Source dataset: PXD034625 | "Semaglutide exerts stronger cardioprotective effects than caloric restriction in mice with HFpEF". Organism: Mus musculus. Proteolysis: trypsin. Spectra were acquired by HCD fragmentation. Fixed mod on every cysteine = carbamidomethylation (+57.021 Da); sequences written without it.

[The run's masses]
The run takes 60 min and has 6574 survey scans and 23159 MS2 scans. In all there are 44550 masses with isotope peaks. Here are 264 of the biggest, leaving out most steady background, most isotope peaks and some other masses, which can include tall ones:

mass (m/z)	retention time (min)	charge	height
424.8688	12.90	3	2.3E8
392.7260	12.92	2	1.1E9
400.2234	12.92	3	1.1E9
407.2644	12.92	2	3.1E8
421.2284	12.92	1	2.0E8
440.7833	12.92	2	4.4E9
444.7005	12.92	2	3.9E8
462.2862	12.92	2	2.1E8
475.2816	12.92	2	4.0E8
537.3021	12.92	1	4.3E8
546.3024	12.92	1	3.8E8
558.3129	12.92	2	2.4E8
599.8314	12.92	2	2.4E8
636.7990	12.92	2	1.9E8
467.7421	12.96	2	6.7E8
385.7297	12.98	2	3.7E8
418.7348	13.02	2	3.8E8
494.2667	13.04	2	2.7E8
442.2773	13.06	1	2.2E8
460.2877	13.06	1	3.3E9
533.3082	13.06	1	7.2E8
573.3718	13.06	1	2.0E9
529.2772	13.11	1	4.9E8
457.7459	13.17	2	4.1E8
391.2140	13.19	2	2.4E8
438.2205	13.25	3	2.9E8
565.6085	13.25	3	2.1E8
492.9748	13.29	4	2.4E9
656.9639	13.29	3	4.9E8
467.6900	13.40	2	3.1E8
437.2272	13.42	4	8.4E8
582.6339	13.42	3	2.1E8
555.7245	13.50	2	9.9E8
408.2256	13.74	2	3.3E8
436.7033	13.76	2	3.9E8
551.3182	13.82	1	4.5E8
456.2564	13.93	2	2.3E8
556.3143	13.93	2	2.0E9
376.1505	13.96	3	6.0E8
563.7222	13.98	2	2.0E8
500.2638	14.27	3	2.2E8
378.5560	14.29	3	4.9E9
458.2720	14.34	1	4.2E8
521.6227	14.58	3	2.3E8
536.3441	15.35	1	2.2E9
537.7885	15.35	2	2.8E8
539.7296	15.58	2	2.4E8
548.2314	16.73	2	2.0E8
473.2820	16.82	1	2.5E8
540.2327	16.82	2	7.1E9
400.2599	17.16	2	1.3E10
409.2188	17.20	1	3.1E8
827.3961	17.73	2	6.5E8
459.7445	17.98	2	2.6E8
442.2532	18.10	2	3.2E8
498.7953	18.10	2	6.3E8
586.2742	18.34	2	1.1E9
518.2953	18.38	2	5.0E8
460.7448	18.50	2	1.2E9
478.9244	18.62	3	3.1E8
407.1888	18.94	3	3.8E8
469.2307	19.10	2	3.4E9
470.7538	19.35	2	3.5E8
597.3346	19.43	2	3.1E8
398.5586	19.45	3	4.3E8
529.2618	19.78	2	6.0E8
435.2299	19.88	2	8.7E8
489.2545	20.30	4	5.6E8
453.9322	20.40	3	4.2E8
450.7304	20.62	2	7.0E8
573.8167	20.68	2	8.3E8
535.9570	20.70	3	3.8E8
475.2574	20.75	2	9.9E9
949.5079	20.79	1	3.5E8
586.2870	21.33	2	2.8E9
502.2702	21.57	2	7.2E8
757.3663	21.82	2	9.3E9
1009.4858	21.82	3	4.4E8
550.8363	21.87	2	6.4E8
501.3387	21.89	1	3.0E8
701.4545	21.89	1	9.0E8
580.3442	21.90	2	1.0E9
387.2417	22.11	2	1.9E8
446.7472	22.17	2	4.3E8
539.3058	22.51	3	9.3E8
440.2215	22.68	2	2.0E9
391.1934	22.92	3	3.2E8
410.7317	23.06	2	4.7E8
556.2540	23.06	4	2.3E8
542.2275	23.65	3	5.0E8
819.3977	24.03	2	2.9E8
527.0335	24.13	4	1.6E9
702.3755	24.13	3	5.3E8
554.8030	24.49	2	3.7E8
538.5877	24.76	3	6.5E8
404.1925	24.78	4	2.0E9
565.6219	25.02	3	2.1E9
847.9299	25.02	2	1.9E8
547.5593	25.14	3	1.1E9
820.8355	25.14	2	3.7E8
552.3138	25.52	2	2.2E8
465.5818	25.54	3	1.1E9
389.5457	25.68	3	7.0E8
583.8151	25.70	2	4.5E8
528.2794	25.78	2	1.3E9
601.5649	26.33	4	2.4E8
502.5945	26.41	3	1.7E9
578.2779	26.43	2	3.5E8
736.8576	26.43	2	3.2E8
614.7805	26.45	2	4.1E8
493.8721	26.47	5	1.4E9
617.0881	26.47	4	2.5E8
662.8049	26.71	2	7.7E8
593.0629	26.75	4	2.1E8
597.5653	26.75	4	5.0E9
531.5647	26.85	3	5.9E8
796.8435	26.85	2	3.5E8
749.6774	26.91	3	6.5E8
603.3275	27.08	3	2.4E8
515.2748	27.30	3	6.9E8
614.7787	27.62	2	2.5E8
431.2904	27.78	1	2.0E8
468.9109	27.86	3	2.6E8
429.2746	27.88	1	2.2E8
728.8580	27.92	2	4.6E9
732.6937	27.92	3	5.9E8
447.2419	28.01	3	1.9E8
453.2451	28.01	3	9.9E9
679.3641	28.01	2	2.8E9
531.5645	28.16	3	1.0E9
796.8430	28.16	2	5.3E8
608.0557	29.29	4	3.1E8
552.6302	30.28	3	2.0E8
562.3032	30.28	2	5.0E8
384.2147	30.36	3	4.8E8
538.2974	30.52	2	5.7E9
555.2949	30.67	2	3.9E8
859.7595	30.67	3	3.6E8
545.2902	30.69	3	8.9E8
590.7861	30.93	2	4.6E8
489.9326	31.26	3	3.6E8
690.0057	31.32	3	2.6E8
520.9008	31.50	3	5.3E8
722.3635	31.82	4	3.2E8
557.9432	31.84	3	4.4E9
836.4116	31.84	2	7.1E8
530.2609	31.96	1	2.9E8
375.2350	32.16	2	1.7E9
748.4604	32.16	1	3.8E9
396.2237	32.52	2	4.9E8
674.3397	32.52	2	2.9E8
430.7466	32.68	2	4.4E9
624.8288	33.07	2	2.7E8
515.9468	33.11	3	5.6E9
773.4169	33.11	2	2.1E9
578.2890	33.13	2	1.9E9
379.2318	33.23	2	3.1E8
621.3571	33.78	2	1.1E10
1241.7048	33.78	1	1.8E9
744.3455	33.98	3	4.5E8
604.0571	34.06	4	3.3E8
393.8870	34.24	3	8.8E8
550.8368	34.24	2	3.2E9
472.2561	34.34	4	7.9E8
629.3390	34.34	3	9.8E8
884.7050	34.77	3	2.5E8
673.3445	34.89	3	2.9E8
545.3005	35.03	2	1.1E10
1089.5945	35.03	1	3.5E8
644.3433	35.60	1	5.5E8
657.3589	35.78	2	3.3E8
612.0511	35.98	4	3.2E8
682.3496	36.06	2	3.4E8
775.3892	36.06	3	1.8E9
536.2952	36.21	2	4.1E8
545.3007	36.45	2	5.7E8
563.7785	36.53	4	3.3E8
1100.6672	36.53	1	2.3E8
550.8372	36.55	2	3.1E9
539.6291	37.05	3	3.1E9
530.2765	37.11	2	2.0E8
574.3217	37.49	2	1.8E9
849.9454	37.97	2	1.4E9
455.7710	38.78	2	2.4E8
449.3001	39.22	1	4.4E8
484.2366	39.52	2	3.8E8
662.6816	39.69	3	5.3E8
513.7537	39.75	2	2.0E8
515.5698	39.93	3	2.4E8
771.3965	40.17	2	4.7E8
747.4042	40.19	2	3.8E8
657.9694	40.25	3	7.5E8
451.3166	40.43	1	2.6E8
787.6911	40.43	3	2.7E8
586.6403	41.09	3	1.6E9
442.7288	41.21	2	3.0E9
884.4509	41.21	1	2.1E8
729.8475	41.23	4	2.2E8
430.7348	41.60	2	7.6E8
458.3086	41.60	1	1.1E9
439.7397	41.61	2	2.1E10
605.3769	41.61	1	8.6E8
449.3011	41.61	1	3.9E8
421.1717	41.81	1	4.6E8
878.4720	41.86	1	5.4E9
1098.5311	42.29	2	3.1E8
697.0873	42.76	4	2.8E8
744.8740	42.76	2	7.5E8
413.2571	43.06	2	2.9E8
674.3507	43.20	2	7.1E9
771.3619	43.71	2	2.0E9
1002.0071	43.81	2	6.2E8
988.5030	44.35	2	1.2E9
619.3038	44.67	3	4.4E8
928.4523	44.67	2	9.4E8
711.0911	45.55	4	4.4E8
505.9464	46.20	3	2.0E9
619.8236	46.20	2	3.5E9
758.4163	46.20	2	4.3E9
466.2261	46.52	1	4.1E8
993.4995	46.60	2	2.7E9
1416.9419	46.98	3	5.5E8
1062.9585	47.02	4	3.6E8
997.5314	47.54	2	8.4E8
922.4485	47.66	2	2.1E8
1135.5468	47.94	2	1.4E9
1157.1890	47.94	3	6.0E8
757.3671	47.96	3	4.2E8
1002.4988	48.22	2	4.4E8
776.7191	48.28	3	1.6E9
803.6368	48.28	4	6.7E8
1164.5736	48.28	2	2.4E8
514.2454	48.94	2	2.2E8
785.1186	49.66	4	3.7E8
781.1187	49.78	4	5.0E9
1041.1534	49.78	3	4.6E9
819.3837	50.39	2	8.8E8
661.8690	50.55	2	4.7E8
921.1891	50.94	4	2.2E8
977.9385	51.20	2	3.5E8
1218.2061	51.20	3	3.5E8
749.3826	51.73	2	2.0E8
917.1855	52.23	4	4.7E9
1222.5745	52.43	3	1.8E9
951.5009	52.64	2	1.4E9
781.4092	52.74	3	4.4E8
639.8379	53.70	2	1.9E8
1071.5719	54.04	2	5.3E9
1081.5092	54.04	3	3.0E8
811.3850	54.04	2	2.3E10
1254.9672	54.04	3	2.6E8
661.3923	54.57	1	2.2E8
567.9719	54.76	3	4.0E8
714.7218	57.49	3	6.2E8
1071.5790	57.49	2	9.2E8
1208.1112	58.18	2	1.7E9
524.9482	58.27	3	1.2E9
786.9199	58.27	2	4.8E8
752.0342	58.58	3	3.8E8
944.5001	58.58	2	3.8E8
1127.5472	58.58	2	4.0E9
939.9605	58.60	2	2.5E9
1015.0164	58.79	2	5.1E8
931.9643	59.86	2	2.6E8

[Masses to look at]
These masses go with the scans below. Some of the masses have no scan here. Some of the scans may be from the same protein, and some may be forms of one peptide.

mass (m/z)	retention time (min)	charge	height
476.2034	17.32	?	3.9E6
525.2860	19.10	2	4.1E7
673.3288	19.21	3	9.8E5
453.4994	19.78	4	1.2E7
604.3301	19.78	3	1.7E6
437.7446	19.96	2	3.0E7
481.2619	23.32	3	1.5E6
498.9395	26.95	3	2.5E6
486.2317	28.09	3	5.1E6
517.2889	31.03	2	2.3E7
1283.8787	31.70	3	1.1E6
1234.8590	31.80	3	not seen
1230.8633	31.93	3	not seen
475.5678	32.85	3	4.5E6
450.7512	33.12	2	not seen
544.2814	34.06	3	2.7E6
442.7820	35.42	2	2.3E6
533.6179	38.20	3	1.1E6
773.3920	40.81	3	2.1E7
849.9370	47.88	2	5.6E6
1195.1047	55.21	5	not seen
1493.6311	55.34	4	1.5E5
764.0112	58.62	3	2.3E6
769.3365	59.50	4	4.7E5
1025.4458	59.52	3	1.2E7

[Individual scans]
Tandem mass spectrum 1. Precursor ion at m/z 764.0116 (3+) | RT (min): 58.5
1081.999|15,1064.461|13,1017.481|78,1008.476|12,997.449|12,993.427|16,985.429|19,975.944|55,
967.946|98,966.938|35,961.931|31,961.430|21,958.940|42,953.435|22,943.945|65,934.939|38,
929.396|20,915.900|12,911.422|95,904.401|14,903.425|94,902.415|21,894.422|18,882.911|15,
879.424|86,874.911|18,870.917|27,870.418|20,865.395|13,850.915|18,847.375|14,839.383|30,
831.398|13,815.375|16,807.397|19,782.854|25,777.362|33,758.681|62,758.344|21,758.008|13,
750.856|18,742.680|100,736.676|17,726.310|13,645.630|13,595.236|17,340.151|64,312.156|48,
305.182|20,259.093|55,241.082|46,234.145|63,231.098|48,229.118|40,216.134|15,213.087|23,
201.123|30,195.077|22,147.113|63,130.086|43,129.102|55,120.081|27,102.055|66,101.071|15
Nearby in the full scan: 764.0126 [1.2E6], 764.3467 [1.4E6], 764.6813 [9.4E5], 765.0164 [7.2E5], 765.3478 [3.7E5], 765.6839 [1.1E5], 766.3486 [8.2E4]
Assignments:
- y7, 985.429
- b7, 847.375
- b9, 1017.481
- precursor-H2O 3+, 758.008
- precursor-NH3 3+, 758.344
- immonium Q, 101.071
- immonium E, 102.055
Plausible peptides:
- ATTVQWCAVSNSEEEKCLR and a sodium ion in place of a proton (+21.982 Da), position not fixed by the fragments, probability 30%
- DQDNMQAELNRLQAENDASK, probability 20%
The fragments do not clearly separate these candidates.
Source protein: Lactotransferrin (Ltf, P08071), if the peptide is right

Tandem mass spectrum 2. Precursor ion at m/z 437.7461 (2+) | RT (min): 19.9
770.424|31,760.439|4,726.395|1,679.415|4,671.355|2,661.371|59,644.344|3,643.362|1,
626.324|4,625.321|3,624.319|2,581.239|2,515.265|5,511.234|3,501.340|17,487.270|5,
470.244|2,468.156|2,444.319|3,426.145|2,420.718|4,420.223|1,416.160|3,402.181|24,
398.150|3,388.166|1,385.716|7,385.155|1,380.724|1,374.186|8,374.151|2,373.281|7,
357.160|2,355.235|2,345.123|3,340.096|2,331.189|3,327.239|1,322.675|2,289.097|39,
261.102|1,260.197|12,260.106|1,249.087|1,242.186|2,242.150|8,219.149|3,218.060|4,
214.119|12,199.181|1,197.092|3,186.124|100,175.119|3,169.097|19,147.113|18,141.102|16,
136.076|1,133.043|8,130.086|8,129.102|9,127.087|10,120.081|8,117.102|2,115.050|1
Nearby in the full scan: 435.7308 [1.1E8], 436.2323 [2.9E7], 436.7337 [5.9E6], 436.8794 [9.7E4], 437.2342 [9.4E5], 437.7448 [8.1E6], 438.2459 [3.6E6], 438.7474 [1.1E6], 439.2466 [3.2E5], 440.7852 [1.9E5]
Assignments:
- y1, 147.113
- y2, 260.197
- y3, 373.281
- y4, 444.319
- y5, 501.340
- y6, 661.371
- y6 2+, 331.189
- y7, 760.439
- y7 2+, 380.724
- b2, 214.119
- b3, 374.151
- y1-H2O, 129.102
- y1-NH3, 130.086
- y2-H2O, 242.186
- y6-NH3, 644.344
- y6-NH3 2+, 322.675
- b2-NH3, 197.092
- a2, 186.124
- int. CG, 218.060
- int. GAL, 242.150
- int. VC, 260.106
- int. CGA, 289.097
- int. GALI, 355.235
- int. VCGA, 388.166
- int. CGAL, 402.181
- immonium C(cam), 133.043
Plausible peptides:
- NVCGALIK, probability 99%
Source protein: Afamin (Afm, O89020)

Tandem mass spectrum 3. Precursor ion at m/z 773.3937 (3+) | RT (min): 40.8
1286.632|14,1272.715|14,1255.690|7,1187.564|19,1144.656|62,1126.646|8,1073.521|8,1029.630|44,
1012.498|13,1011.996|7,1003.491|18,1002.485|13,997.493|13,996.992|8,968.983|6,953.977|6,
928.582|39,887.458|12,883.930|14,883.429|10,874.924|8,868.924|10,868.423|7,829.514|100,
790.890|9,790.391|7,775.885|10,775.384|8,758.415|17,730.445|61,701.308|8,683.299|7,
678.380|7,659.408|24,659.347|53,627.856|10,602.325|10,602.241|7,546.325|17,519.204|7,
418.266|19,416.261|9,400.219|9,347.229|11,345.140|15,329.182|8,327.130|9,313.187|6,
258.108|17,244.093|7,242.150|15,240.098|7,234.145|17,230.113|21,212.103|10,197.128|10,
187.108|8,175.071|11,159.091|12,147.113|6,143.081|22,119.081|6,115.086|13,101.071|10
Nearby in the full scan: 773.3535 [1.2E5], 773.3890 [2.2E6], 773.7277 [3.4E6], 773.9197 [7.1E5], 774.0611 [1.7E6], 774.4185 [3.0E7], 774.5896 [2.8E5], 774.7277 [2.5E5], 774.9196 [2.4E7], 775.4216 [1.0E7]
Assignments:
- y4, 416.261
- y6, 602.325
- y7, 659.347
- y8, 758.415
- y9, 887.458
- y10, 1002.485
- immonium W, 159.091
- y10 isotope, 1003.491
Plausible peptides:
- SAVSCLWAKVNPDEVGGEALGR via the M+3 peak, probability 90%
Source protein: Hemoglobin subunit beta-2 (Hbb-b2, P02089) (or a close relative)

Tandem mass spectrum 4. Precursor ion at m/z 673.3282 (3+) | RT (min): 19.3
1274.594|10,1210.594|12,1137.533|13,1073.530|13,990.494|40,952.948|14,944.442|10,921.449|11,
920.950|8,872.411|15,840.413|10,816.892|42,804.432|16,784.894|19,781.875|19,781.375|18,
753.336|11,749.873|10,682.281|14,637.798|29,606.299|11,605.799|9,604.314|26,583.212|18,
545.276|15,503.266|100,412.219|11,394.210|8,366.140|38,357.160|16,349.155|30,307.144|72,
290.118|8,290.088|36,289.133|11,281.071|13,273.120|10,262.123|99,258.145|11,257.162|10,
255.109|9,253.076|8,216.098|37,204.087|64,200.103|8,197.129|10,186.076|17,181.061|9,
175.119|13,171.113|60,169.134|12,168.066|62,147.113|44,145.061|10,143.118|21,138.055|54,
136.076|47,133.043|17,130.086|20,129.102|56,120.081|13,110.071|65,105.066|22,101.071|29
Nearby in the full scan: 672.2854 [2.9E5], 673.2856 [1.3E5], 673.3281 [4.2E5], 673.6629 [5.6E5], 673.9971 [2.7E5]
Assignments:
- y1, 147.113
- y2, 307.144
- y4, 503.266
- y5, 604.314
- y7, 804.432
- y9, 990.494
- y10, 1137.533
- y11, 1274.594
- y11 2+, 637.798
- y14 2+, 781.375
- y15 2+, 816.892
- y18 2+, 952.948
- b2, 171.113
- b3, 258.145
- y1-H2O, 129.102
- y1-NH3, 130.086
- y2-H2O, 289.133
- y2-NH3, 290.118
- y7-NH3 2+, 394.210
- y10-CH4SO, 1073.530
- y11-CH4SO, 1210.594
- y11-CH4SO 2+, 605.799
- y15-CH4SO 2+, 784.894
- y16-NH3 2+, 872.411
- y18-CH4SO 2+, 920.950
- y18-NH3 2+, 944.442
- a2, 143.118
- int. GS, 145.061
- int. PV-CO, 169.134
- int. PV, 197.129
- int. QA, 200.103
- int. SQ, 216.098
- int. GSQ-H2O, 255.109
- int. GSQ, 273.120
- int. PVC, 357.160
- immonium Q, 101.071
- immonium H, 110.071
- immonium C(cam), 133.043
- y11-CH4SO 2+ isotope, 606.299
- y14 2+ isotope, 781.875
- y18-CH4SO 2+ isotope, 921.449
Plausible peptides:
- LGSQATSVHM[+15.9949]GESLTPVCK, probability 99%
Source protein: Vascular endothelial growth factor receptor 2 (Kdr, P35918)

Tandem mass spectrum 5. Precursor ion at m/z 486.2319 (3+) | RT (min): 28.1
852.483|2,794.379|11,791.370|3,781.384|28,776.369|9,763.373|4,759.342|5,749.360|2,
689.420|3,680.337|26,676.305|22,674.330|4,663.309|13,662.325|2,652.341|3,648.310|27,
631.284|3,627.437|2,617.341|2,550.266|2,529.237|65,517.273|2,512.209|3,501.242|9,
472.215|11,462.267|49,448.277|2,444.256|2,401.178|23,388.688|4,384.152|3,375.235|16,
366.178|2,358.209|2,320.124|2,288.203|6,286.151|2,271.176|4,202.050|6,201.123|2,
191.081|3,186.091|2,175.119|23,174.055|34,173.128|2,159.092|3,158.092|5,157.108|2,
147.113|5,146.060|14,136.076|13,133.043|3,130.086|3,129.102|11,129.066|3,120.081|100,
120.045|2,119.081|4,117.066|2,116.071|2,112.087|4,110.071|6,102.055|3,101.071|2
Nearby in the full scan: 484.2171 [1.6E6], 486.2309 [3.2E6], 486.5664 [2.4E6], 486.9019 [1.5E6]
Assignments:
- y1, 175.119
- y2, 288.203
- y3, 375.235
- y4, 462.267
- y5, 680.337
- y6, 781.384
- b2, 286.151
- b3, 401.178
- b4, 472.215
- b5, 529.237
- b6, 676.305
- y1-H2O, 157.108
- y1-NH3, 158.092
- y2-NH3, 271.176
- y3-NH3, 358.209
- y4-H2O, 444.256
- y5-H2O, 662.325
- y5-NH3, 663.309
- y6-H2O, 763.373
- b3-NH3, 384.152
- b5-NH3, 512.209
- b7-H2O, 759.342
- a5, 501.242
- a6, 648.310
- int. AG-CO, 101.071
- int. AG, 129.066
- int. SL-CO, 173.128
- int. SL, 201.123
- int. TW[+31.9898], 320.124
- immonium E, 102.055
- immonium R-NH3, 112.087
- immonium F, 120.081
- immonium W, 159.092
Plausible peptides:
- REDAGFTW[+31.9898]SSLR, probability 90%
Source protein: Lactotransferrin (Ltf, P08071)

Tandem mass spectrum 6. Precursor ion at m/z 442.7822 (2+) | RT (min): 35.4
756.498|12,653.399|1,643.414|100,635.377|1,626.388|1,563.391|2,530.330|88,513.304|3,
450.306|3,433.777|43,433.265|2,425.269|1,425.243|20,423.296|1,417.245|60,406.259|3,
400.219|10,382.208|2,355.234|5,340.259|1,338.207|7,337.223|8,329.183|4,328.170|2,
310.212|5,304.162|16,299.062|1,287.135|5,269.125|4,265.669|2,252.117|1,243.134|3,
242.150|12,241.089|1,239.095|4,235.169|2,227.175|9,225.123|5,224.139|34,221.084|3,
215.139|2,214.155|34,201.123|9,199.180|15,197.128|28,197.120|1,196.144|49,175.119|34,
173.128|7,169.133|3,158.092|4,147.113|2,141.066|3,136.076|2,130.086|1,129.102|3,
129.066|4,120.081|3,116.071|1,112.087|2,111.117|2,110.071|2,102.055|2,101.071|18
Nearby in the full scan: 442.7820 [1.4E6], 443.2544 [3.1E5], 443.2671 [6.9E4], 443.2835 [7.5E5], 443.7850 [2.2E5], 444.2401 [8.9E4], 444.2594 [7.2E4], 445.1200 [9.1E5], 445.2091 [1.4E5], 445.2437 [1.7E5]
Assignments:
- y1, 175.119
- y2, 304.162
- y3, 417.245
- y4, 530.330
- y4 2+, 265.669
- y5, 643.414
- y6, 756.498
- b2, 242.150
- b3, 355.234
- y1-NH3, 158.092
- y2-NH3, 287.135
- y3-NH3, 400.219
- y4-NH3, 513.304
- y5-NH3, 626.388
- b2-H2O, 224.139
- b2-NH3, 225.123
- b3-H2O, 337.223
- b3-NH3, 338.207
- b4-H2O, 450.306
- b5-H2O, 563.391
- a1, 101.071
- a2, 214.155
- precursor-H2O 2+, 433.777
- int. LI-CO, 199.180
- int. LE-CO, 215.139
- int. LI, 227.175
- int. LE, 243.134
- int. LII, 340.259
- immonium E, 102.055
- immonium R-NH3, 112.087
Plausible peptides:
- QLIILER, probability 99%
Source protein: Vascular endothelial growth factor receptor 2 (Kdr, P35918)

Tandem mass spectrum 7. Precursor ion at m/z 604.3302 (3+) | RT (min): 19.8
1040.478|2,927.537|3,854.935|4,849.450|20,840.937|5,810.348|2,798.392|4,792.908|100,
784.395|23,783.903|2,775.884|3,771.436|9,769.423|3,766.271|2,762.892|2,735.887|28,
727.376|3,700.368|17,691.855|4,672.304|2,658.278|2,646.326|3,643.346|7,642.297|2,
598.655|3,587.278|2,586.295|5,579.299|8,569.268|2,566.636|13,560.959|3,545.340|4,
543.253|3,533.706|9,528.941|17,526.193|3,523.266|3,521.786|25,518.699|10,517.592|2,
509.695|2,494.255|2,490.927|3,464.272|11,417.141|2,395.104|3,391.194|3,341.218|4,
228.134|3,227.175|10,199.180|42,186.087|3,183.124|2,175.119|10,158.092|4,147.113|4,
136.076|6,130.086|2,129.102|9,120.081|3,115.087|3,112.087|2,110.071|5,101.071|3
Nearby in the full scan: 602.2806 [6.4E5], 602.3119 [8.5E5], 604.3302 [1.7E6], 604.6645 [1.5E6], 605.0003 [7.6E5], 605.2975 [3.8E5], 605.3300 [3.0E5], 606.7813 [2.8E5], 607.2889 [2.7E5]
Assignments:
- y1, 175.119
- y5, 545.340
- y7, 771.436
- y8, 927.537
- y8 2+, 464.272
- y9 2+, 521.786
- y10 2+, 579.299
- y11 2+, 643.346
- y12 2+, 700.368
- y13 2+, 735.887
- y13 3+, 490.927
- y14 2+, 792.908
- y14 3+, 528.941
- y15 2+, 849.450
- y15 3+, 566.636
- b2, 227.175
- b3, 341.218
- b7, 769.423
- y1-NH3, 158.092
- y12-NH3 2+, 691.855
- y13-NH3 2+, 727.376
- y14-H2O 2+, 783.903
- y14-NH3 2+, 784.395
- y15-NH3 2+, 840.937
- a2, 199.180
- precursor-NH3 3+, 598.655
- int. NA, 186.087
- int. IN, 228.134
- immonium R-NH3, 112.087
Plausible peptides:
- IINANKDDRPEGLSLR, probability 99%
Source protein: Afamin (Afm, O89020)

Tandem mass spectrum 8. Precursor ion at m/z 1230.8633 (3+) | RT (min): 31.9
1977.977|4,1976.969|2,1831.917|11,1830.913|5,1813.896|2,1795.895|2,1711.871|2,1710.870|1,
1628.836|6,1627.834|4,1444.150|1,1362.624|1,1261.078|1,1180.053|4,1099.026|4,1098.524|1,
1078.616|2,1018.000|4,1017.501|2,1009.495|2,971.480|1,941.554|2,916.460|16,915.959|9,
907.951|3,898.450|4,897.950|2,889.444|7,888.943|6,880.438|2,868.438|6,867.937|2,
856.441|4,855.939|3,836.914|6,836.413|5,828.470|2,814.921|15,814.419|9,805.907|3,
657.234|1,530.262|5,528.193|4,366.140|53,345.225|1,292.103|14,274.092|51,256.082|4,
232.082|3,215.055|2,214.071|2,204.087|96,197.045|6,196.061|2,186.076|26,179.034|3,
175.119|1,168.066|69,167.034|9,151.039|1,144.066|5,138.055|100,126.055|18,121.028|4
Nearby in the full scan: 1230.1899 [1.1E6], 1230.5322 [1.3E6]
Assignments:
- y1, 175.119
- y3, 345.225
- y7, 828.470
- y8, 941.554
- y9, 1078.616
- HexNAc fragment, 138.055
- HexNAc fragment, 144.066
- HexNAc-2H2O, 168.066
- HexNAc-H2O, 186.076
- HexNAc, 204.087
- HexHexNAc, 366.140
- Hex2HexNAc, 528.193
- Y0 2+, 814.419
- Y1 2+, 915.959
- Y2 2+, 1017.501
- Y3 2+, 1098.524
- Y0, 1627.834
- Y1, 1830.913
- Y1+Fuc, 1976.969
- Y0 2+ isotope, 814.921
- Y1 2+ isotope, 916.460
- Y2 2+ isotope, 1018.000
- Y0 isotope, 1628.836
- Y1 isotope, 1831.917
- Y1+Fuc isotope, 1977.977
Plausible peptides:
- NSSNFHLNQLQGLR, glycosylated (about 2061 Da of glycan, composition uncertain), taking the precursor as the M+2 isotope peak, probability 90%
Source protein: Lactotransferrin (Ltf, P08071)

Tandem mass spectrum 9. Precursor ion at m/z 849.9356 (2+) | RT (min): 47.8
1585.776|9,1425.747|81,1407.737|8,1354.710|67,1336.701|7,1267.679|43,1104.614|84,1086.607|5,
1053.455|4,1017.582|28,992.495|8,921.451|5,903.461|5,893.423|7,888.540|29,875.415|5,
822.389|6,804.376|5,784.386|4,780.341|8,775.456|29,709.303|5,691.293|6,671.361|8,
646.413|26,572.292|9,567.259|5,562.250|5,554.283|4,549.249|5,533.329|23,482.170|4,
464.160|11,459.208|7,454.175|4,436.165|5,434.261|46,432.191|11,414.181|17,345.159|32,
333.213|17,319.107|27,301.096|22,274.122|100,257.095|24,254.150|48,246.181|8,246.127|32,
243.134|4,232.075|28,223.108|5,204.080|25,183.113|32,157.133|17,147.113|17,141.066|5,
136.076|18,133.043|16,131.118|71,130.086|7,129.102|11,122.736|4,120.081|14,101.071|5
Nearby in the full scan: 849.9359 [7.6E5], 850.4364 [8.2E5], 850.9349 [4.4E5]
Assignments:
- y1, 147.113
- y2, 246.181
- y3, 333.213
- y4, 434.261
- y5, 533.329
- y6, 646.413
- y7, 775.456
- y8, 888.540
- y9, 1017.582
- y10, 1104.614
- y11, 1267.679
- y12, 1354.710
- y13, 1425.747
- y14, 1585.776
- b2, 274.122
- b3, 345.159
- b4, 432.191
- b9, 1053.455
- y1-H2O, 129.102
- y1-NH3, 130.086
- y10-H2O, 1086.607
- y12-H2O, 1336.701
- y13-H2O, 1407.737
- y14-H2O 2+, 784.386
- b4-H2O, 414.181
- a2, 246.127
- int. CA-CO, 204.080
- int. CA, 232.075
- int. EL, 243.134
- int. CAS-H2O, 301.096
- int. CAS, 319.107
- int. SELE, 459.208
- int. CASY, 482.170
- immonium C(cam), 133.043
- immonium Y, 136.076
Plausible peptides:
- ICASYSELELVTSVK, probability 99%
Source protein: Dipeptidase 2 (Dpep2, Q8C255)

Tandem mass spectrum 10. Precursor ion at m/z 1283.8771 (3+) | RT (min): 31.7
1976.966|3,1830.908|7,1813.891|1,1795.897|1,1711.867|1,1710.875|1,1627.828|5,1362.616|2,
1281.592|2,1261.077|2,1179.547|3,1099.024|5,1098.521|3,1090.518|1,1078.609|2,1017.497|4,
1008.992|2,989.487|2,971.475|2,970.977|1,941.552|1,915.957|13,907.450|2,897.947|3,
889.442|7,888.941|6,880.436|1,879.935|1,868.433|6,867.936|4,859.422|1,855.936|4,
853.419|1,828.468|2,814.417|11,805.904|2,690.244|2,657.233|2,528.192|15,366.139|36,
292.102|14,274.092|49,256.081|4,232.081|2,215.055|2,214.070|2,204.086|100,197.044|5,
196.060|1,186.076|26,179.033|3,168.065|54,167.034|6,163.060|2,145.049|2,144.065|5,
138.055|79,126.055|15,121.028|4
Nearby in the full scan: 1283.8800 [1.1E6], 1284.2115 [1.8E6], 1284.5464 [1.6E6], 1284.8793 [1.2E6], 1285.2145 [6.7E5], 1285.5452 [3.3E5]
Assignments:
- y7, 828.468
- y8, 941.552
- y9, 1078.609
- HexNAc fragment, 138.055
- HexNAc fragment, 144.065
- HexNAc-2H2O, 168.065
- HexNAc-H2O, 186.076
- HexNAc, 204.086
- NeuAc-H2O, 274.092
- NeuAc, 292.102
- HexHexNAc, 366.139
- Hex2HexNAc, 528.192
- HexHexNAcNeuAc, 657.233
- Y0 2+, 814.417
- Y1 2+, 915.957
- Y2 2+, 1017.497
- Y2+Fuc 2+, 1090.518
- Y3 2+, 1098.521
- Y4 2+, 1179.547
- Y0, 1627.828
- Y1, 1830.908
- Y1+Fuc, 1976.966
- Y3 2+ isotope, 1099.024
Plausible peptides:
- N[+2221.7878]SSNFHLNQLQGLR, probability 90%
Source protein: Lactotransferrin (Ltf, P08071)

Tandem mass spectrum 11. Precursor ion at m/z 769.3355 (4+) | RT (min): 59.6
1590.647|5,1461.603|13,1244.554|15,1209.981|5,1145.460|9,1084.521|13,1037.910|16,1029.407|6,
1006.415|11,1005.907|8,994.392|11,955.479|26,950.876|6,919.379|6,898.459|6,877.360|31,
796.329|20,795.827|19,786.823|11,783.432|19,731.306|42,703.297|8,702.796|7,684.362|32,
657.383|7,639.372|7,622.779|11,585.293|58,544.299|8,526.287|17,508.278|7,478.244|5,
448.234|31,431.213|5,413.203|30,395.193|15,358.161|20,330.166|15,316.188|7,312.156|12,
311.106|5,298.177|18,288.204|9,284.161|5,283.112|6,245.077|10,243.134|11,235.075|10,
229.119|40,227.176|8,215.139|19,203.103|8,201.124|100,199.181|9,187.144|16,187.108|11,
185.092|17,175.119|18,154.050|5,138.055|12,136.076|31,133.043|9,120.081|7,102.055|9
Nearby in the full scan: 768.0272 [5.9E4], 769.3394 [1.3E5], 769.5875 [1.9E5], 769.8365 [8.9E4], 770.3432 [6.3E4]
Assignments:
- y1, 175.119
- y2, 288.204
- y3, 448.234
- y4, 585.293
- y5, 684.362
- y6, 783.432
- y7, 898.459
- y8, 955.479
- y8 2+, 478.244
- y9, 1084.521
- y10, 1244.554
- y10 2+, 622.779
- y11 2+, 702.796
- y12, 1461.603
- y12 2+, 731.306
- y13, 1590.647
- y13 2+, 795.827
- y14 2+, 877.360
- y15 2+, 950.876
- y16 2+, 994.392
- y17 2+, 1037.910
- b2, 229.119
- b3, 330.166
- b4, 431.213
- b5, 544.299
- b6, 657.383
- y13-H2O 2+, 786.823
- y17-CH4SO 2+, 1005.907
- b3-H2O, 312.156
- b4-H2O, 413.203
- b5-H2O, 526.287
- b6-H2O, 639.372
- a2, 201.124
- int. TT-H2O, 185.092
- int. VS, 187.108
- int. LT-CO, 187.144
- int. LL-CO, 199.181
- int. TT, 203.103
- int. LT, 215.139
- int. LL, 227.176
- int. SM[+15.9949], 235.075
- int. LE, 243.134
- int. ED, 245.077
- int. M[+15.9949]Y-CO, 283.112
- int. LTT-H2O, 298.177
- int. M[+15.9949]Y, 311.106
- int. LTT, 316.188
- int. LED, 358.161
- immonium E, 102.055
- immonium C(cam), 133.043
- immonium Y, 136.076
- y11 2+ isotope, 703.297
- y13 2+ isotope, 796.329
- y17-CH4SO 2+ isotope, 1006.415
Plausible peptides:
- DLTTLLEDVSSM[+15.9949]YEGCCEGDVVHCIR, probability 99%
Source protein: Afamin (Afm, O89020)

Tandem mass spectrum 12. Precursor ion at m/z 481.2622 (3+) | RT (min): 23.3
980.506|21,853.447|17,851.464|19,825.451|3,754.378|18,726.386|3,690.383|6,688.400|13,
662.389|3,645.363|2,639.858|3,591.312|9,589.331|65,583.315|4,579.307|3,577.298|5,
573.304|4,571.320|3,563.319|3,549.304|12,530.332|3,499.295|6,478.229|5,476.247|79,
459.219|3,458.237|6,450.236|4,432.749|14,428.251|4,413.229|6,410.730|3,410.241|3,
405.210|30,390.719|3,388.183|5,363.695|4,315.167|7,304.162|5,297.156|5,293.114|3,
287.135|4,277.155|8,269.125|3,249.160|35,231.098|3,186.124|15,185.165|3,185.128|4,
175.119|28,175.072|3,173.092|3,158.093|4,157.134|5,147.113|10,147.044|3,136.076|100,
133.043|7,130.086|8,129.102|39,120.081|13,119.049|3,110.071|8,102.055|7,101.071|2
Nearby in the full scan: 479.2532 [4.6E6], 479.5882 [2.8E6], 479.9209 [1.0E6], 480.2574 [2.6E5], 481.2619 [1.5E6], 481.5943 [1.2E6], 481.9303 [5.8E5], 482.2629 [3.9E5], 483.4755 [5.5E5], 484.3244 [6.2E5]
Assignments:
- y1, 175.119
- y2, 304.162
- y3, 405.210
- y4, 476.247
- y5, 589.331
- y6, 688.400
- y7, 851.464
- y8, 980.506
- y10 2+, 583.315
- y11 2+, 639.858
- b2, 277.155
- b5, 591.312
- b6, 754.378
- b7, 853.447
- y1-NH3, 158.093
- y2-NH3, 287.135
- y3-NH3, 388.183
- y4-H2O, 458.237
- y4-NH3, 459.219
- y5-H2O, 571.320
- b5-H2O, 573.304
- a2, 249.160
- a5, 563.319
- a6, 726.386
- a7, 825.451
- int. IA-CO, 157.134
- int. AT, 173.092
- int. IA, 185.128
- int. GK, 186.124
- int. TE, 231.098
- int. EY, 293.114
- int. GKE-H2O, 297.156
- int. GKE, 315.167
- int. LGKE, 428.251
- int. GKEY, 478.229
- immonium E, 102.055
- immonium Y, 136.076
Plausible peptides:
- YLGKEYVIATER, probability 99%
Source protein: Lactotransferrin (Ltf, P08071)

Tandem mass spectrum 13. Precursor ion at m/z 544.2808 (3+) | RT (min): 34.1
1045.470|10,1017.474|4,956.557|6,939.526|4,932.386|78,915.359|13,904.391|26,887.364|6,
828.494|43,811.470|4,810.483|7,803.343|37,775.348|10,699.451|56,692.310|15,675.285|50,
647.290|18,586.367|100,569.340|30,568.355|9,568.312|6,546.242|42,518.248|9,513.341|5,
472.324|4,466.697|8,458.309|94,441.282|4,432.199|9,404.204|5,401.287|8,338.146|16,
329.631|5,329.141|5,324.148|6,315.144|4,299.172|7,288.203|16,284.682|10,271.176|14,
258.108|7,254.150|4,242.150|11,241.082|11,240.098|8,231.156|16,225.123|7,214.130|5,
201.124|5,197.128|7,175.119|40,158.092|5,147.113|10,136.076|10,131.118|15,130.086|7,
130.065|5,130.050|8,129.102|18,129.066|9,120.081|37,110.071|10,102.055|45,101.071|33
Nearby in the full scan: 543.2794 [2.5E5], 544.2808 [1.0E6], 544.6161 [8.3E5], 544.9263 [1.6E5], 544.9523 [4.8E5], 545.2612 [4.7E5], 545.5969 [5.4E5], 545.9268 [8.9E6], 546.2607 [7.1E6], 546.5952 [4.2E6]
Assignments:
- y1, 175.119
- y2, 288.203
- y3, 401.287
- y4, 458.309
- y5, 586.367
- y6, 699.451
- y7, 828.494
- y8, 956.557
- b2, 214.130
- b3, 432.199
- b4, 546.242
- b5, 675.285
- b5 2+, 338.146
- b6, 803.343
- b7, 932.386
- b7 2+, 466.697
- b8, 1045.470
- y1-NH3, 158.092
- y2-NH3, 271.176
- y4-NH3, 441.282
- y5-NH3, 569.340
- y7-H2O, 810.483
- y7-NH3, 811.470
- y8-NH3, 939.526
- b5-H2O 2+, 329.141
- b5-NH3 2+, 329.631
- b7-NH3, 915.359
- a3, 404.204
- a4, 518.248
- a5, 647.290
- a6, 775.348
- a7, 904.391
- a8, 1017.474
- int. EQ-H2O, 240.098
- int. LQ, 242.150
- int. EQ, 258.108
- int. LQG, 299.172
- immonium Q, 101.071
- immonium E, 102.055
Plausible peptides:
- RGW[+31.9898]NEQELQGILR, probability 90%
Source protein: Dipeptidase 2 (Dpep2, Q8C255)

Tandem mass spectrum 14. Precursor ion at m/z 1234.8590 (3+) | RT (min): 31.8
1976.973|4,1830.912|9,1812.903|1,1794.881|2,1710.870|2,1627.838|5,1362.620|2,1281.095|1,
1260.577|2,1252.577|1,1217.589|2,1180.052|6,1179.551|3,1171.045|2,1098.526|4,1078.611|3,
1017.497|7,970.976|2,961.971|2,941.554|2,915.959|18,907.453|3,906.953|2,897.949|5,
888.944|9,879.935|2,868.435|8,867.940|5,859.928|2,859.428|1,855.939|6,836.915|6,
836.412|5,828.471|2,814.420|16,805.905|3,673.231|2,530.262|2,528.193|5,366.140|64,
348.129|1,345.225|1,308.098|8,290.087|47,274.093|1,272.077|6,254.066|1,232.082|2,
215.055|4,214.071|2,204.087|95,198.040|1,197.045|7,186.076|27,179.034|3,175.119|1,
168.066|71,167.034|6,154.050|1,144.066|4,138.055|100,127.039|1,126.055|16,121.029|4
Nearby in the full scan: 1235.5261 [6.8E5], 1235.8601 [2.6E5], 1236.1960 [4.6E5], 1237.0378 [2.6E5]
Assignments:
- y1, 175.119
- y3, 345.225
- y7, 828.471
- y8, 941.554
- y9, 1078.611
- HexNAc fragment, 138.055
- HexNAc fragment, 144.066
- HexNAc-2H2O, 168.066
- HexNAc-H2O, 186.076
- HexNAc, 204.087
- NeuGc-H2O, 290.087
- NeuGc, 308.098
- HexHexNAc, 366.140
- Hex2HexNAc, 528.193
- Y0 2+, 814.420
- Y1 2+, 915.959
- Y2 2+, 1017.497
- Y3 2+, 1098.526
- Y4 2+, 1179.551
- Y5 2+, 1260.577
- Y0, 1627.838
- Y1, 1830.912
- Y4 2+ isotope, 1180.052
Plausible peptides:
- NSSNFHLNQLQGLR plus an N-glycan near 2075 Da; its composition is open, probability 90%
Source protein: Lactotransferrin (Ltf, P08071)

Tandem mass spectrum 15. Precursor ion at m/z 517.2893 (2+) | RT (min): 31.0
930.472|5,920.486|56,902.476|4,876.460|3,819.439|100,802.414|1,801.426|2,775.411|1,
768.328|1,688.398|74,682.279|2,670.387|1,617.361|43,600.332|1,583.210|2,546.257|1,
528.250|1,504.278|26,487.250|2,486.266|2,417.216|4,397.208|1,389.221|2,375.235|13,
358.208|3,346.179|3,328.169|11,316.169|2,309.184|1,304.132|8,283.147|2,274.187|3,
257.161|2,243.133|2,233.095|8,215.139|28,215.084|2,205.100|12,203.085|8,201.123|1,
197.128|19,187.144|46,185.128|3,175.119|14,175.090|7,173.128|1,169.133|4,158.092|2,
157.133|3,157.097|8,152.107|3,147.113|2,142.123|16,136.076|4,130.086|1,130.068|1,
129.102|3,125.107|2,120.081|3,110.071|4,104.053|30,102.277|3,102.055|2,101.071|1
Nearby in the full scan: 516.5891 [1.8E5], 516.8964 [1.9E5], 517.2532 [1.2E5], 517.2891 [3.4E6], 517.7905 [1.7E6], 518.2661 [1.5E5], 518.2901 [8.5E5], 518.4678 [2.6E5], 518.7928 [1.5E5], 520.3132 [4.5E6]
Assignments:
- y1, 175.119
- y2, 274.187
- y3, 375.235
- y4, 504.278
- y5, 617.361
- y5 2+, 309.184
- y6, 688.398
- y7, 819.439
- y8, 920.486
- b2, 215.139
- b3, 346.179
- b4, 417.216
- y1-NH3, 158.092
- y2-NH3, 257.161
- y3-NH3, 358.208
- y4-H2O, 486.266
- y4-NH3, 487.250
- y5-NH3, 600.332
- y6-H2O, 670.387
- y7-H2O, 801.426
- y7-NH3, 802.414
- y8-H2O, 902.476
- b2-H2O, 197.128
- b3-H2O, 328.169
- a2, 187.144
- a4, 389.221
- int. AI-CO, 157.133
- int. TV-CO, 173.128
- int. MA-CO, 175.090
- int. AI, 185.128
- int. TV, 201.123
- int. MA, 203.085
- int. TM-CO, 205.100
- int. TM-H2O, 215.084
- int. TM, 233.095
- int. IE, 243.133
- int. TMA, 304.132
- int. MAI, 316.169
- immonium E, 102.055
- immonium M, 104.053
Plausible peptides:
- ITMAIETVR, probability 99%
Source protein: Transcobalamin-2 (Tcn2, O88968)

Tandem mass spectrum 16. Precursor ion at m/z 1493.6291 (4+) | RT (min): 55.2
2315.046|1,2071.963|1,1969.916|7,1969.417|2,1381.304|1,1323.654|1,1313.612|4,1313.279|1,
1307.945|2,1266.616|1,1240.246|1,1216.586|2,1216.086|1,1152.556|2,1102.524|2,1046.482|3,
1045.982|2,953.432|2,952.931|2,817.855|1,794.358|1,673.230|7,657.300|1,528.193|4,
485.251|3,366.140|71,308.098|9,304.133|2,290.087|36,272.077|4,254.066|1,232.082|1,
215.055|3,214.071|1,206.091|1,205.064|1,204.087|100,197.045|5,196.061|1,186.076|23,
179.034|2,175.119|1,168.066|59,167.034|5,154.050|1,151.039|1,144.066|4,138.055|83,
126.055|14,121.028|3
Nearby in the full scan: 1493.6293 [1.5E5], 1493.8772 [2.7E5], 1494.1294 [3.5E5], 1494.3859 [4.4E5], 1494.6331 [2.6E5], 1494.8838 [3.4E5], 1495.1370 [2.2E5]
Assignments: nothing assigned
Plausible peptides: unidentified

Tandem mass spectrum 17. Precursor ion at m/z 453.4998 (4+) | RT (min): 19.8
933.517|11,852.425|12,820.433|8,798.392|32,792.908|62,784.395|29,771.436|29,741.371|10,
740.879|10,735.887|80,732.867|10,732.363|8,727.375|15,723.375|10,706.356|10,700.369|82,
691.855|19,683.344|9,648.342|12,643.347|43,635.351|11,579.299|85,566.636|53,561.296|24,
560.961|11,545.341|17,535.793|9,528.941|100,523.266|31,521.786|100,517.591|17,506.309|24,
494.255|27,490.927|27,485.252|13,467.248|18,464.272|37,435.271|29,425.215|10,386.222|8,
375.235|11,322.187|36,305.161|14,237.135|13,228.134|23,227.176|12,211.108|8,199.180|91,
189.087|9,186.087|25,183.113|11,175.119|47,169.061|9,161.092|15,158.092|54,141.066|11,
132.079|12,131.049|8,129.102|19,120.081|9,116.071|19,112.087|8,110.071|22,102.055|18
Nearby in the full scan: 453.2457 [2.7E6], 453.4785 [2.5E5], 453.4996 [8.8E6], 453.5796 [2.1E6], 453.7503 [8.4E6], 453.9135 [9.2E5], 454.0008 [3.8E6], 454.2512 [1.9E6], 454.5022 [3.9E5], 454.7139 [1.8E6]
Same neutral mass as scan 7, at another charge and at about the same time. Recurring here: that scan's y10 2+, y11 2+, y12 2+, y13 2+, y13 3+, y14 2+, y14 3+ and y15 3+.
Assignments:
- y1, 175.119
- y3, 375.235
- y5, 545.341
- y7, 771.436
- y7 2+, 386.222
- y8 2+, 464.272
- y9 2+, 521.786
- y10 2+, 579.299
- y11 2+, 643.347
- y12 2+, 700.369
- y12 3+, 467.248
- y13 2+, 735.887
- y13 3+, 490.927
- y14 2+, 792.908
- y14 3+, 528.941
- y15 3+, 566.636
- b2, 227.176
- y1-NH3, 158.092
- y12-NH3 2+, 691.855
- y13-NH3 2+, 727.375
- y14-NH3 2+, 784.395
- a2, 199.180
- int. NA, 186.087
- int. IN, 228.134
- immonium E, 102.055
- immonium R-NH3, 112.087
Plausible peptides:
- IINANKDDRPEGLSLR, probability 99%
Source protein: Afamin (Afm, O89020)

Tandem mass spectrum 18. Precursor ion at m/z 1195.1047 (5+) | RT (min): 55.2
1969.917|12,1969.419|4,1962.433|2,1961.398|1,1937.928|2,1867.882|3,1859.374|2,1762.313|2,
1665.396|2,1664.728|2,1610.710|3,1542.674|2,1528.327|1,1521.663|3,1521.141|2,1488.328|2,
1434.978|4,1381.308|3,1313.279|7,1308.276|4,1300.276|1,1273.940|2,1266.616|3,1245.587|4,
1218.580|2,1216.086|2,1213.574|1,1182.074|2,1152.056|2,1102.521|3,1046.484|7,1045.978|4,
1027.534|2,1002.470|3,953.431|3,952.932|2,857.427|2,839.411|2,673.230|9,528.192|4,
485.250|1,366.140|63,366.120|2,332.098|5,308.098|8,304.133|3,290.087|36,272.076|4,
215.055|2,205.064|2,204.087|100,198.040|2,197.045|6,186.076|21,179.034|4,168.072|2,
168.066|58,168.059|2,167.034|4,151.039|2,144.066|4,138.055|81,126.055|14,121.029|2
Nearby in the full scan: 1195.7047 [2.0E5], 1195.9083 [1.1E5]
Assignments:
- y3, 485.250
- y17 2+, 952.932
- y18 2+, 1002.470
- y19 2+, 1045.978
- y20 2+, 1102.521
- y21 2+, 1152.056
- y23 2+, 1216.086
- y24 2+, 1266.616
- b2, 205.064
- b3, 304.133
- HexNAc fragment, 138.055
- HexNAc fragment, 144.066
- HexNAc-2H2O, 168.066
- HexNAc-H2O, 186.076
- HexNAc, 204.087
- NeuGc-H2O, 290.087
- NeuGc, 308.098
- HexHexNAc, 366.140
- Hex2HexNAc, 528.192
- Y0 3+, 1245.587
- Y1 3+, 1313.279
- Y3 3+, 1434.978
- Y0 2+, 1867.882
- Y1 2+, 1969.419
- y17 2+ isotope, 953.431
- y19 2+ isotope, 1046.484
- Y1 2+ isotope, 1969.917
Plausible peptides:
- GM[+15.9949]VLDENSNN[+2236.7623]LTGAVISVTGINHDVTSGEHGDYFR, probability 90%
Source protein: Carboxypeptidase N catalytic chain (Cpn1, Q9JJN5)

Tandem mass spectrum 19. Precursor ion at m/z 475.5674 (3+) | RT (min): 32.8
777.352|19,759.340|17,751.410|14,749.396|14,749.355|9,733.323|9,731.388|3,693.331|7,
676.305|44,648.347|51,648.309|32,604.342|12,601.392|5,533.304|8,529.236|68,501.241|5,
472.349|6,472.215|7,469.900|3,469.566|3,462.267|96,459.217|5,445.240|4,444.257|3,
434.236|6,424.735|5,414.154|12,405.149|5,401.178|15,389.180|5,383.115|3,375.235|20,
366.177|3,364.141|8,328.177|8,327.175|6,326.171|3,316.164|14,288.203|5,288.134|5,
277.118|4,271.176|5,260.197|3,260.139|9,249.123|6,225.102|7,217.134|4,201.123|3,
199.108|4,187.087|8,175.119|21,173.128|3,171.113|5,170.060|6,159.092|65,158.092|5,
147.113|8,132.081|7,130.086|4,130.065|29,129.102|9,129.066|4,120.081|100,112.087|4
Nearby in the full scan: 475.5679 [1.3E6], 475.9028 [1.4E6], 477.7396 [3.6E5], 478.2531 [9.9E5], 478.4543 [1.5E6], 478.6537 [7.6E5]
Relative to scan 5, the neutral mass is about 31.99 Da lighter. Shared peaks include that scan's b3, b4, b5, b6, y1, y2, y3 and y4. Moved by the same mass: scan 5's y5 to 648.347, y6 to 749.396.
Assignments:
- y1, 175.119
- y2, 288.203
- y3, 375.235
- y4, 462.267
- y5, 648.347
- y6, 749.396
- b3, 401.178
- b4, 472.215
- b5, 529.236
- b6, 676.305
- b7, 777.352
- b7 2+, 389.180
- y1-NH3, 158.092
- y2-NH3, 271.176
- y4-H2O, 444.257
- y4-NH3, 445.240
- y5-NH3 2+, 316.164
- y6-H2O, 731.388
- b7-H2O, 759.340
- a5, 501.241
- a6, 648.309
- a7, 749.355
- precursor-H2O 3+, 469.566
- int. AG, 129.066
- int. SL-CO, 173.128
- int. SL, 201.123
- int. FT, 249.123
- int. TW-CO, 260.139
- int. TW, 288.134
- immonium R-NH3, 112.087
- immonium F, 120.081
- immonium W, 159.092
- precursor-H2O 3+ isotope, 469.900
Plausible peptides:
- REDAGFTWSSLR, probability 99%
Source protein: Lactotransferrin (Ltf, P08071)

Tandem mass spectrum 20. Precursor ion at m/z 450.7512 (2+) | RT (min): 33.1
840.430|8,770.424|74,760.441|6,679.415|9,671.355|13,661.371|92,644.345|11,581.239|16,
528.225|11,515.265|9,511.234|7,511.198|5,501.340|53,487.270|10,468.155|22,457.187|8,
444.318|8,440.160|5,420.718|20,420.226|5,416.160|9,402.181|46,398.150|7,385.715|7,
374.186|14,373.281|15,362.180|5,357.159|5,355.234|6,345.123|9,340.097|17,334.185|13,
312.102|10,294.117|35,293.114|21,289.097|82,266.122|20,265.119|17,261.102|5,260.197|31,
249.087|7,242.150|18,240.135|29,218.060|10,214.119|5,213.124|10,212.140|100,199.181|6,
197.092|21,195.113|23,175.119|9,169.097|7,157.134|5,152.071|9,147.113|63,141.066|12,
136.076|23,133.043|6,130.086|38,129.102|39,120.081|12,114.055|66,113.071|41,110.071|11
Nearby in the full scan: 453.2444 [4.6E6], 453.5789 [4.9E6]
Relative to scan 2, this peptide measures about 26.01 Da heavier. Shared peaks include scan 2's y1, y2, y3, y4, y5, y6 and y7. Shifted by that mass: scan 2's b2 to 240.135.
Assignments:
- y1, 147.113
- y2, 260.197
- y3, 373.281
- y4, 444.318
- y5, 501.340
- y6, 661.371
- y7, 760.441
- b1, 141.066
- b2, 240.135
- b4, 457.187
- b5, 528.225
- y1-H2O, 129.102
- y1-NH3, 130.086
- y6-NH3, 644.345
- b4-NH3, 440.160
- b5-NH3, 511.198
- a1, 113.071
- a2, 212.140
- int. GAL, 242.150
- int. CGA, 289.097
- int. GALI, 355.234
- int. CGAL, 402.181
- immonium C(cam), 133.043
Plausible peptides:
- [+26.0157]-NVCGALIK, probability 85%
Source protein: Afamin (Afm, O89020)

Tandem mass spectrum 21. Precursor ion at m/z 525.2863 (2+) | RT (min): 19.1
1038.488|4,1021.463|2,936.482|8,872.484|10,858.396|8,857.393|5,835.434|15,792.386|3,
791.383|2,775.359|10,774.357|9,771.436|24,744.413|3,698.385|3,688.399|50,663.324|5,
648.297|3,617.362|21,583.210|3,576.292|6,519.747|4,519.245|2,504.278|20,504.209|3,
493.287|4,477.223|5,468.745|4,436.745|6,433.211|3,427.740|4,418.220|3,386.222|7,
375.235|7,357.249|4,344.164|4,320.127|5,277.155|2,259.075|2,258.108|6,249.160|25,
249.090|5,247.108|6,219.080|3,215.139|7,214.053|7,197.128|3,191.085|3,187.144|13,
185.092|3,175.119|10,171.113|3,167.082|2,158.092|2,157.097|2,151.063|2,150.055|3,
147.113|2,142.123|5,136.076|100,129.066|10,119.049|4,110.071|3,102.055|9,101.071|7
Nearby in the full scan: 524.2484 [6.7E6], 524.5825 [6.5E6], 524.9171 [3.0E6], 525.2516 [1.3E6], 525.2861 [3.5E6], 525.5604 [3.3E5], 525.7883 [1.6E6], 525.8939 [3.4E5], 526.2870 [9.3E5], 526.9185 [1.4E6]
Against scan 15, this peptide measures about 15.99 Da heavier. Shared peaks include that scan's b2, y1, y3, y4, y5 and y6. Moved by the same mass: scan 15's b4 to 433.211, y7 to 835.434, y8 to 936.482.
Assignments:
- y1, 175.119
- y3, 375.235
- y4, 504.278
- y5, 617.362
- y6, 688.399
- y7, 835.434
- y7 2+, 418.220
- y8, 936.482
- y8 2+, 468.745
- b2, 215.139
- b4, 433.211
- y1-NH3, 158.092
- y7-CH4SO, 771.436
- y7-CH4SO 2+, 386.222
- y8-CH4SO, 872.484
- y8-CH4SO 2+, 436.745
- b2-H2O, 197.128
- b3-H2O, 344.164
- a2, 187.144
- precursor-CH4SO 2+, 493.287
- int. TM[+15.9949]A, 320.127
- immonium E, 102.055
Plausible peptides:
- ITM[+15.9949]AIETVR, probability 99%
Source protein: Transcobalamin-2 (Tcn2, O88968)

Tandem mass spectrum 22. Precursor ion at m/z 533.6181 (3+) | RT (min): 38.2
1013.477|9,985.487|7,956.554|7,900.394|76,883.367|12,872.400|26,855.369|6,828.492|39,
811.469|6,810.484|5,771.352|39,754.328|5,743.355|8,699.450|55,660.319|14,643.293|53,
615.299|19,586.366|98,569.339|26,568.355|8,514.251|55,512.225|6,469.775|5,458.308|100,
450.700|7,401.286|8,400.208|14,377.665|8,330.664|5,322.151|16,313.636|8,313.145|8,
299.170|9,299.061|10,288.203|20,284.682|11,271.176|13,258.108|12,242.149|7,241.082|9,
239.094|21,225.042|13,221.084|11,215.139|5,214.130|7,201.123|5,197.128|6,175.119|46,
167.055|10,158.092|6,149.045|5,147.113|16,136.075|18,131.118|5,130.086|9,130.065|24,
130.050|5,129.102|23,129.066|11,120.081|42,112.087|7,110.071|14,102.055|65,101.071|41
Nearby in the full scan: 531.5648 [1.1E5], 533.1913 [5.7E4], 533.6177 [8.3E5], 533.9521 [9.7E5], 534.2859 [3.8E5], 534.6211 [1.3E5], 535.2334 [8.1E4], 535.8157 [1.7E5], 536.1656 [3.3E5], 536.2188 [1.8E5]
Relative to scan 13, this peptide measures about 31.99 Da lighter. Shared peaks include scan 13's y1, y2, y3, y4, y5, y6, y7 and y8. Shifted by that mass, divided by the ion's charge: that scan's b3 to 400.208, b4 to 514.251, b5 to 643.293, b5 2+ to 322.151, b6 to 771.352.
Assignments:
- y1, 175.119
- y2, 288.203
- y3, 401.286
- y4, 458.308
- y5, 586.366
- y6, 699.450
- y7, 828.492
- y8, 956.554
- b2, 214.130
- b3, 400.208
- b4, 514.251
- b5, 643.293
- b5 2+, 322.151
- b6, 771.352
- b7, 900.394
- b7 2+, 450.700
- b8, 1013.477
- y1-NH3, 158.092
- y2-NH3, 271.176
- y5-NH3, 569.339
- y7-H2O, 810.484
- y7-NH3, 811.469
- y8-H2O 2+, 469.775
- b5-H2O 2+, 313.145
- b5-NH3 2+, 313.636
- b6-NH3, 754.328
- b6-NH3 2+, 377.665
- b7-NH3, 883.367
- a5, 615.299
- a6, 743.355
- a7, 872.400
- a8, 985.487
- int. LQ, 242.149
- int. EQ, 258.108
- int. LQG, 299.170
- immonium Q, 101.071
- immonium E, 102.055
- immonium R-NH3, 112.087
Plausible peptides:
- RGWNEQELQGILR, probability 99%
Source protein: Dipeptidase 2 (Dpep2, Q8C255)

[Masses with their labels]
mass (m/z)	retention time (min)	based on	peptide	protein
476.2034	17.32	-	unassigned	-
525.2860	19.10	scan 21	ITM[+15.9949]AIETVR	Tcn2
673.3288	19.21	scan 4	LGSQATSVHM[+15.9949]GESLTPVCK	Kdr
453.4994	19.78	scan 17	IINANKDDRPEGLSLR	Afm
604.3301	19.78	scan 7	IINANKDDRPEGLSLR	Afm
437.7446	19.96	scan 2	NVCGALIK	Afm
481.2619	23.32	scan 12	YLGKEYVIATER	Ltf
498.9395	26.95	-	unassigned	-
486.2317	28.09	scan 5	REDAGFTW[+31.9898]SSLR	Ltf
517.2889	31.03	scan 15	ITMAIETVR	Tcn2
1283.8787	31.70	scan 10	N[+2221.7878]SSNFHLNQLQGLR	Ltf
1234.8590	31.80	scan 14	NSSNFHLNQLQGLR, glycosylated (about 2075 Da of glycan, composition uncertain)	Ltf
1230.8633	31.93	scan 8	NSSNFHLNQLQGLR carrying about 2061 Da of N-glycan of unsettled composition, taking the precursor as the M+2 isotope peak	Ltf
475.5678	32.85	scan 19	REDAGFTWSSLR	Ltf
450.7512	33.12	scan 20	[+26.0157]-NVCGALIK	Afm
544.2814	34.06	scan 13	RGW[+31.9898]NEQELQGILR	Dpep2
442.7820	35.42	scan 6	QLIILER	Kdr
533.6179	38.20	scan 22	RGWNEQELQGILR	Dpep2
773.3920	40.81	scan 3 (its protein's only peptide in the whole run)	SAVSCLWAKVNPDEVGGEALGR via the M+3 peak	Hbb-b2 (or a close relative) (rests on one peptide)
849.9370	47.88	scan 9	ICASYSELELVTSVK	Dpep2
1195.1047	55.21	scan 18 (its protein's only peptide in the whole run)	GM[+15.9949]VLDENSNN[+2236.7623]LTGAVISVTGINHDVTSGEHGDYFR	Cpn1 (rests on one peptide)
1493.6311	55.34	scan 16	unassigned	-
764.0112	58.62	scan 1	ATTVQWCAVSNSEEEKCLR, carrying a sodium ion in place of a proton (+21.982 Da) at an undetermined site (only a guess)	Ltf, if the peptide is right
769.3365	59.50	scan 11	DLTTLLEDVSSM[+15.9949]YEGCCEGDVVHCIR	Afm
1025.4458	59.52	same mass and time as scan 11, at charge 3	DLTTLLEDVSSM[+15.9949]YEGCCEGDVVHCIR	Afm

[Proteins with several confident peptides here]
- Scans 2, 7, 11, 17 and 20: 3 peptides of Afamin (Afm, O89020). These scans cover residues 222-229, 254-279 and 314-329 of its 608 residues.
- Scans 4 and 6: 2 peptides of Vascular endothelial growth factor receptor 2 (Kdr, P35918). These scans cover residues 584-602 and 656-662 of its 1345 residues.
- Scans 5, 8, 10, 12, 14 and 19: 3 peptides of Lactotransferrin (Ltf, P08071). These scans cover residues 118-131, 459-470 and 678-689 of its 707 residues. Scan 1 may belong here too.
- Scans 9, 13 and 22: 2 peptides of Dipeptidase 2 (Dpep2, Q8C255). These scans cover residues 161-175 and 380-392 of its 478 residues.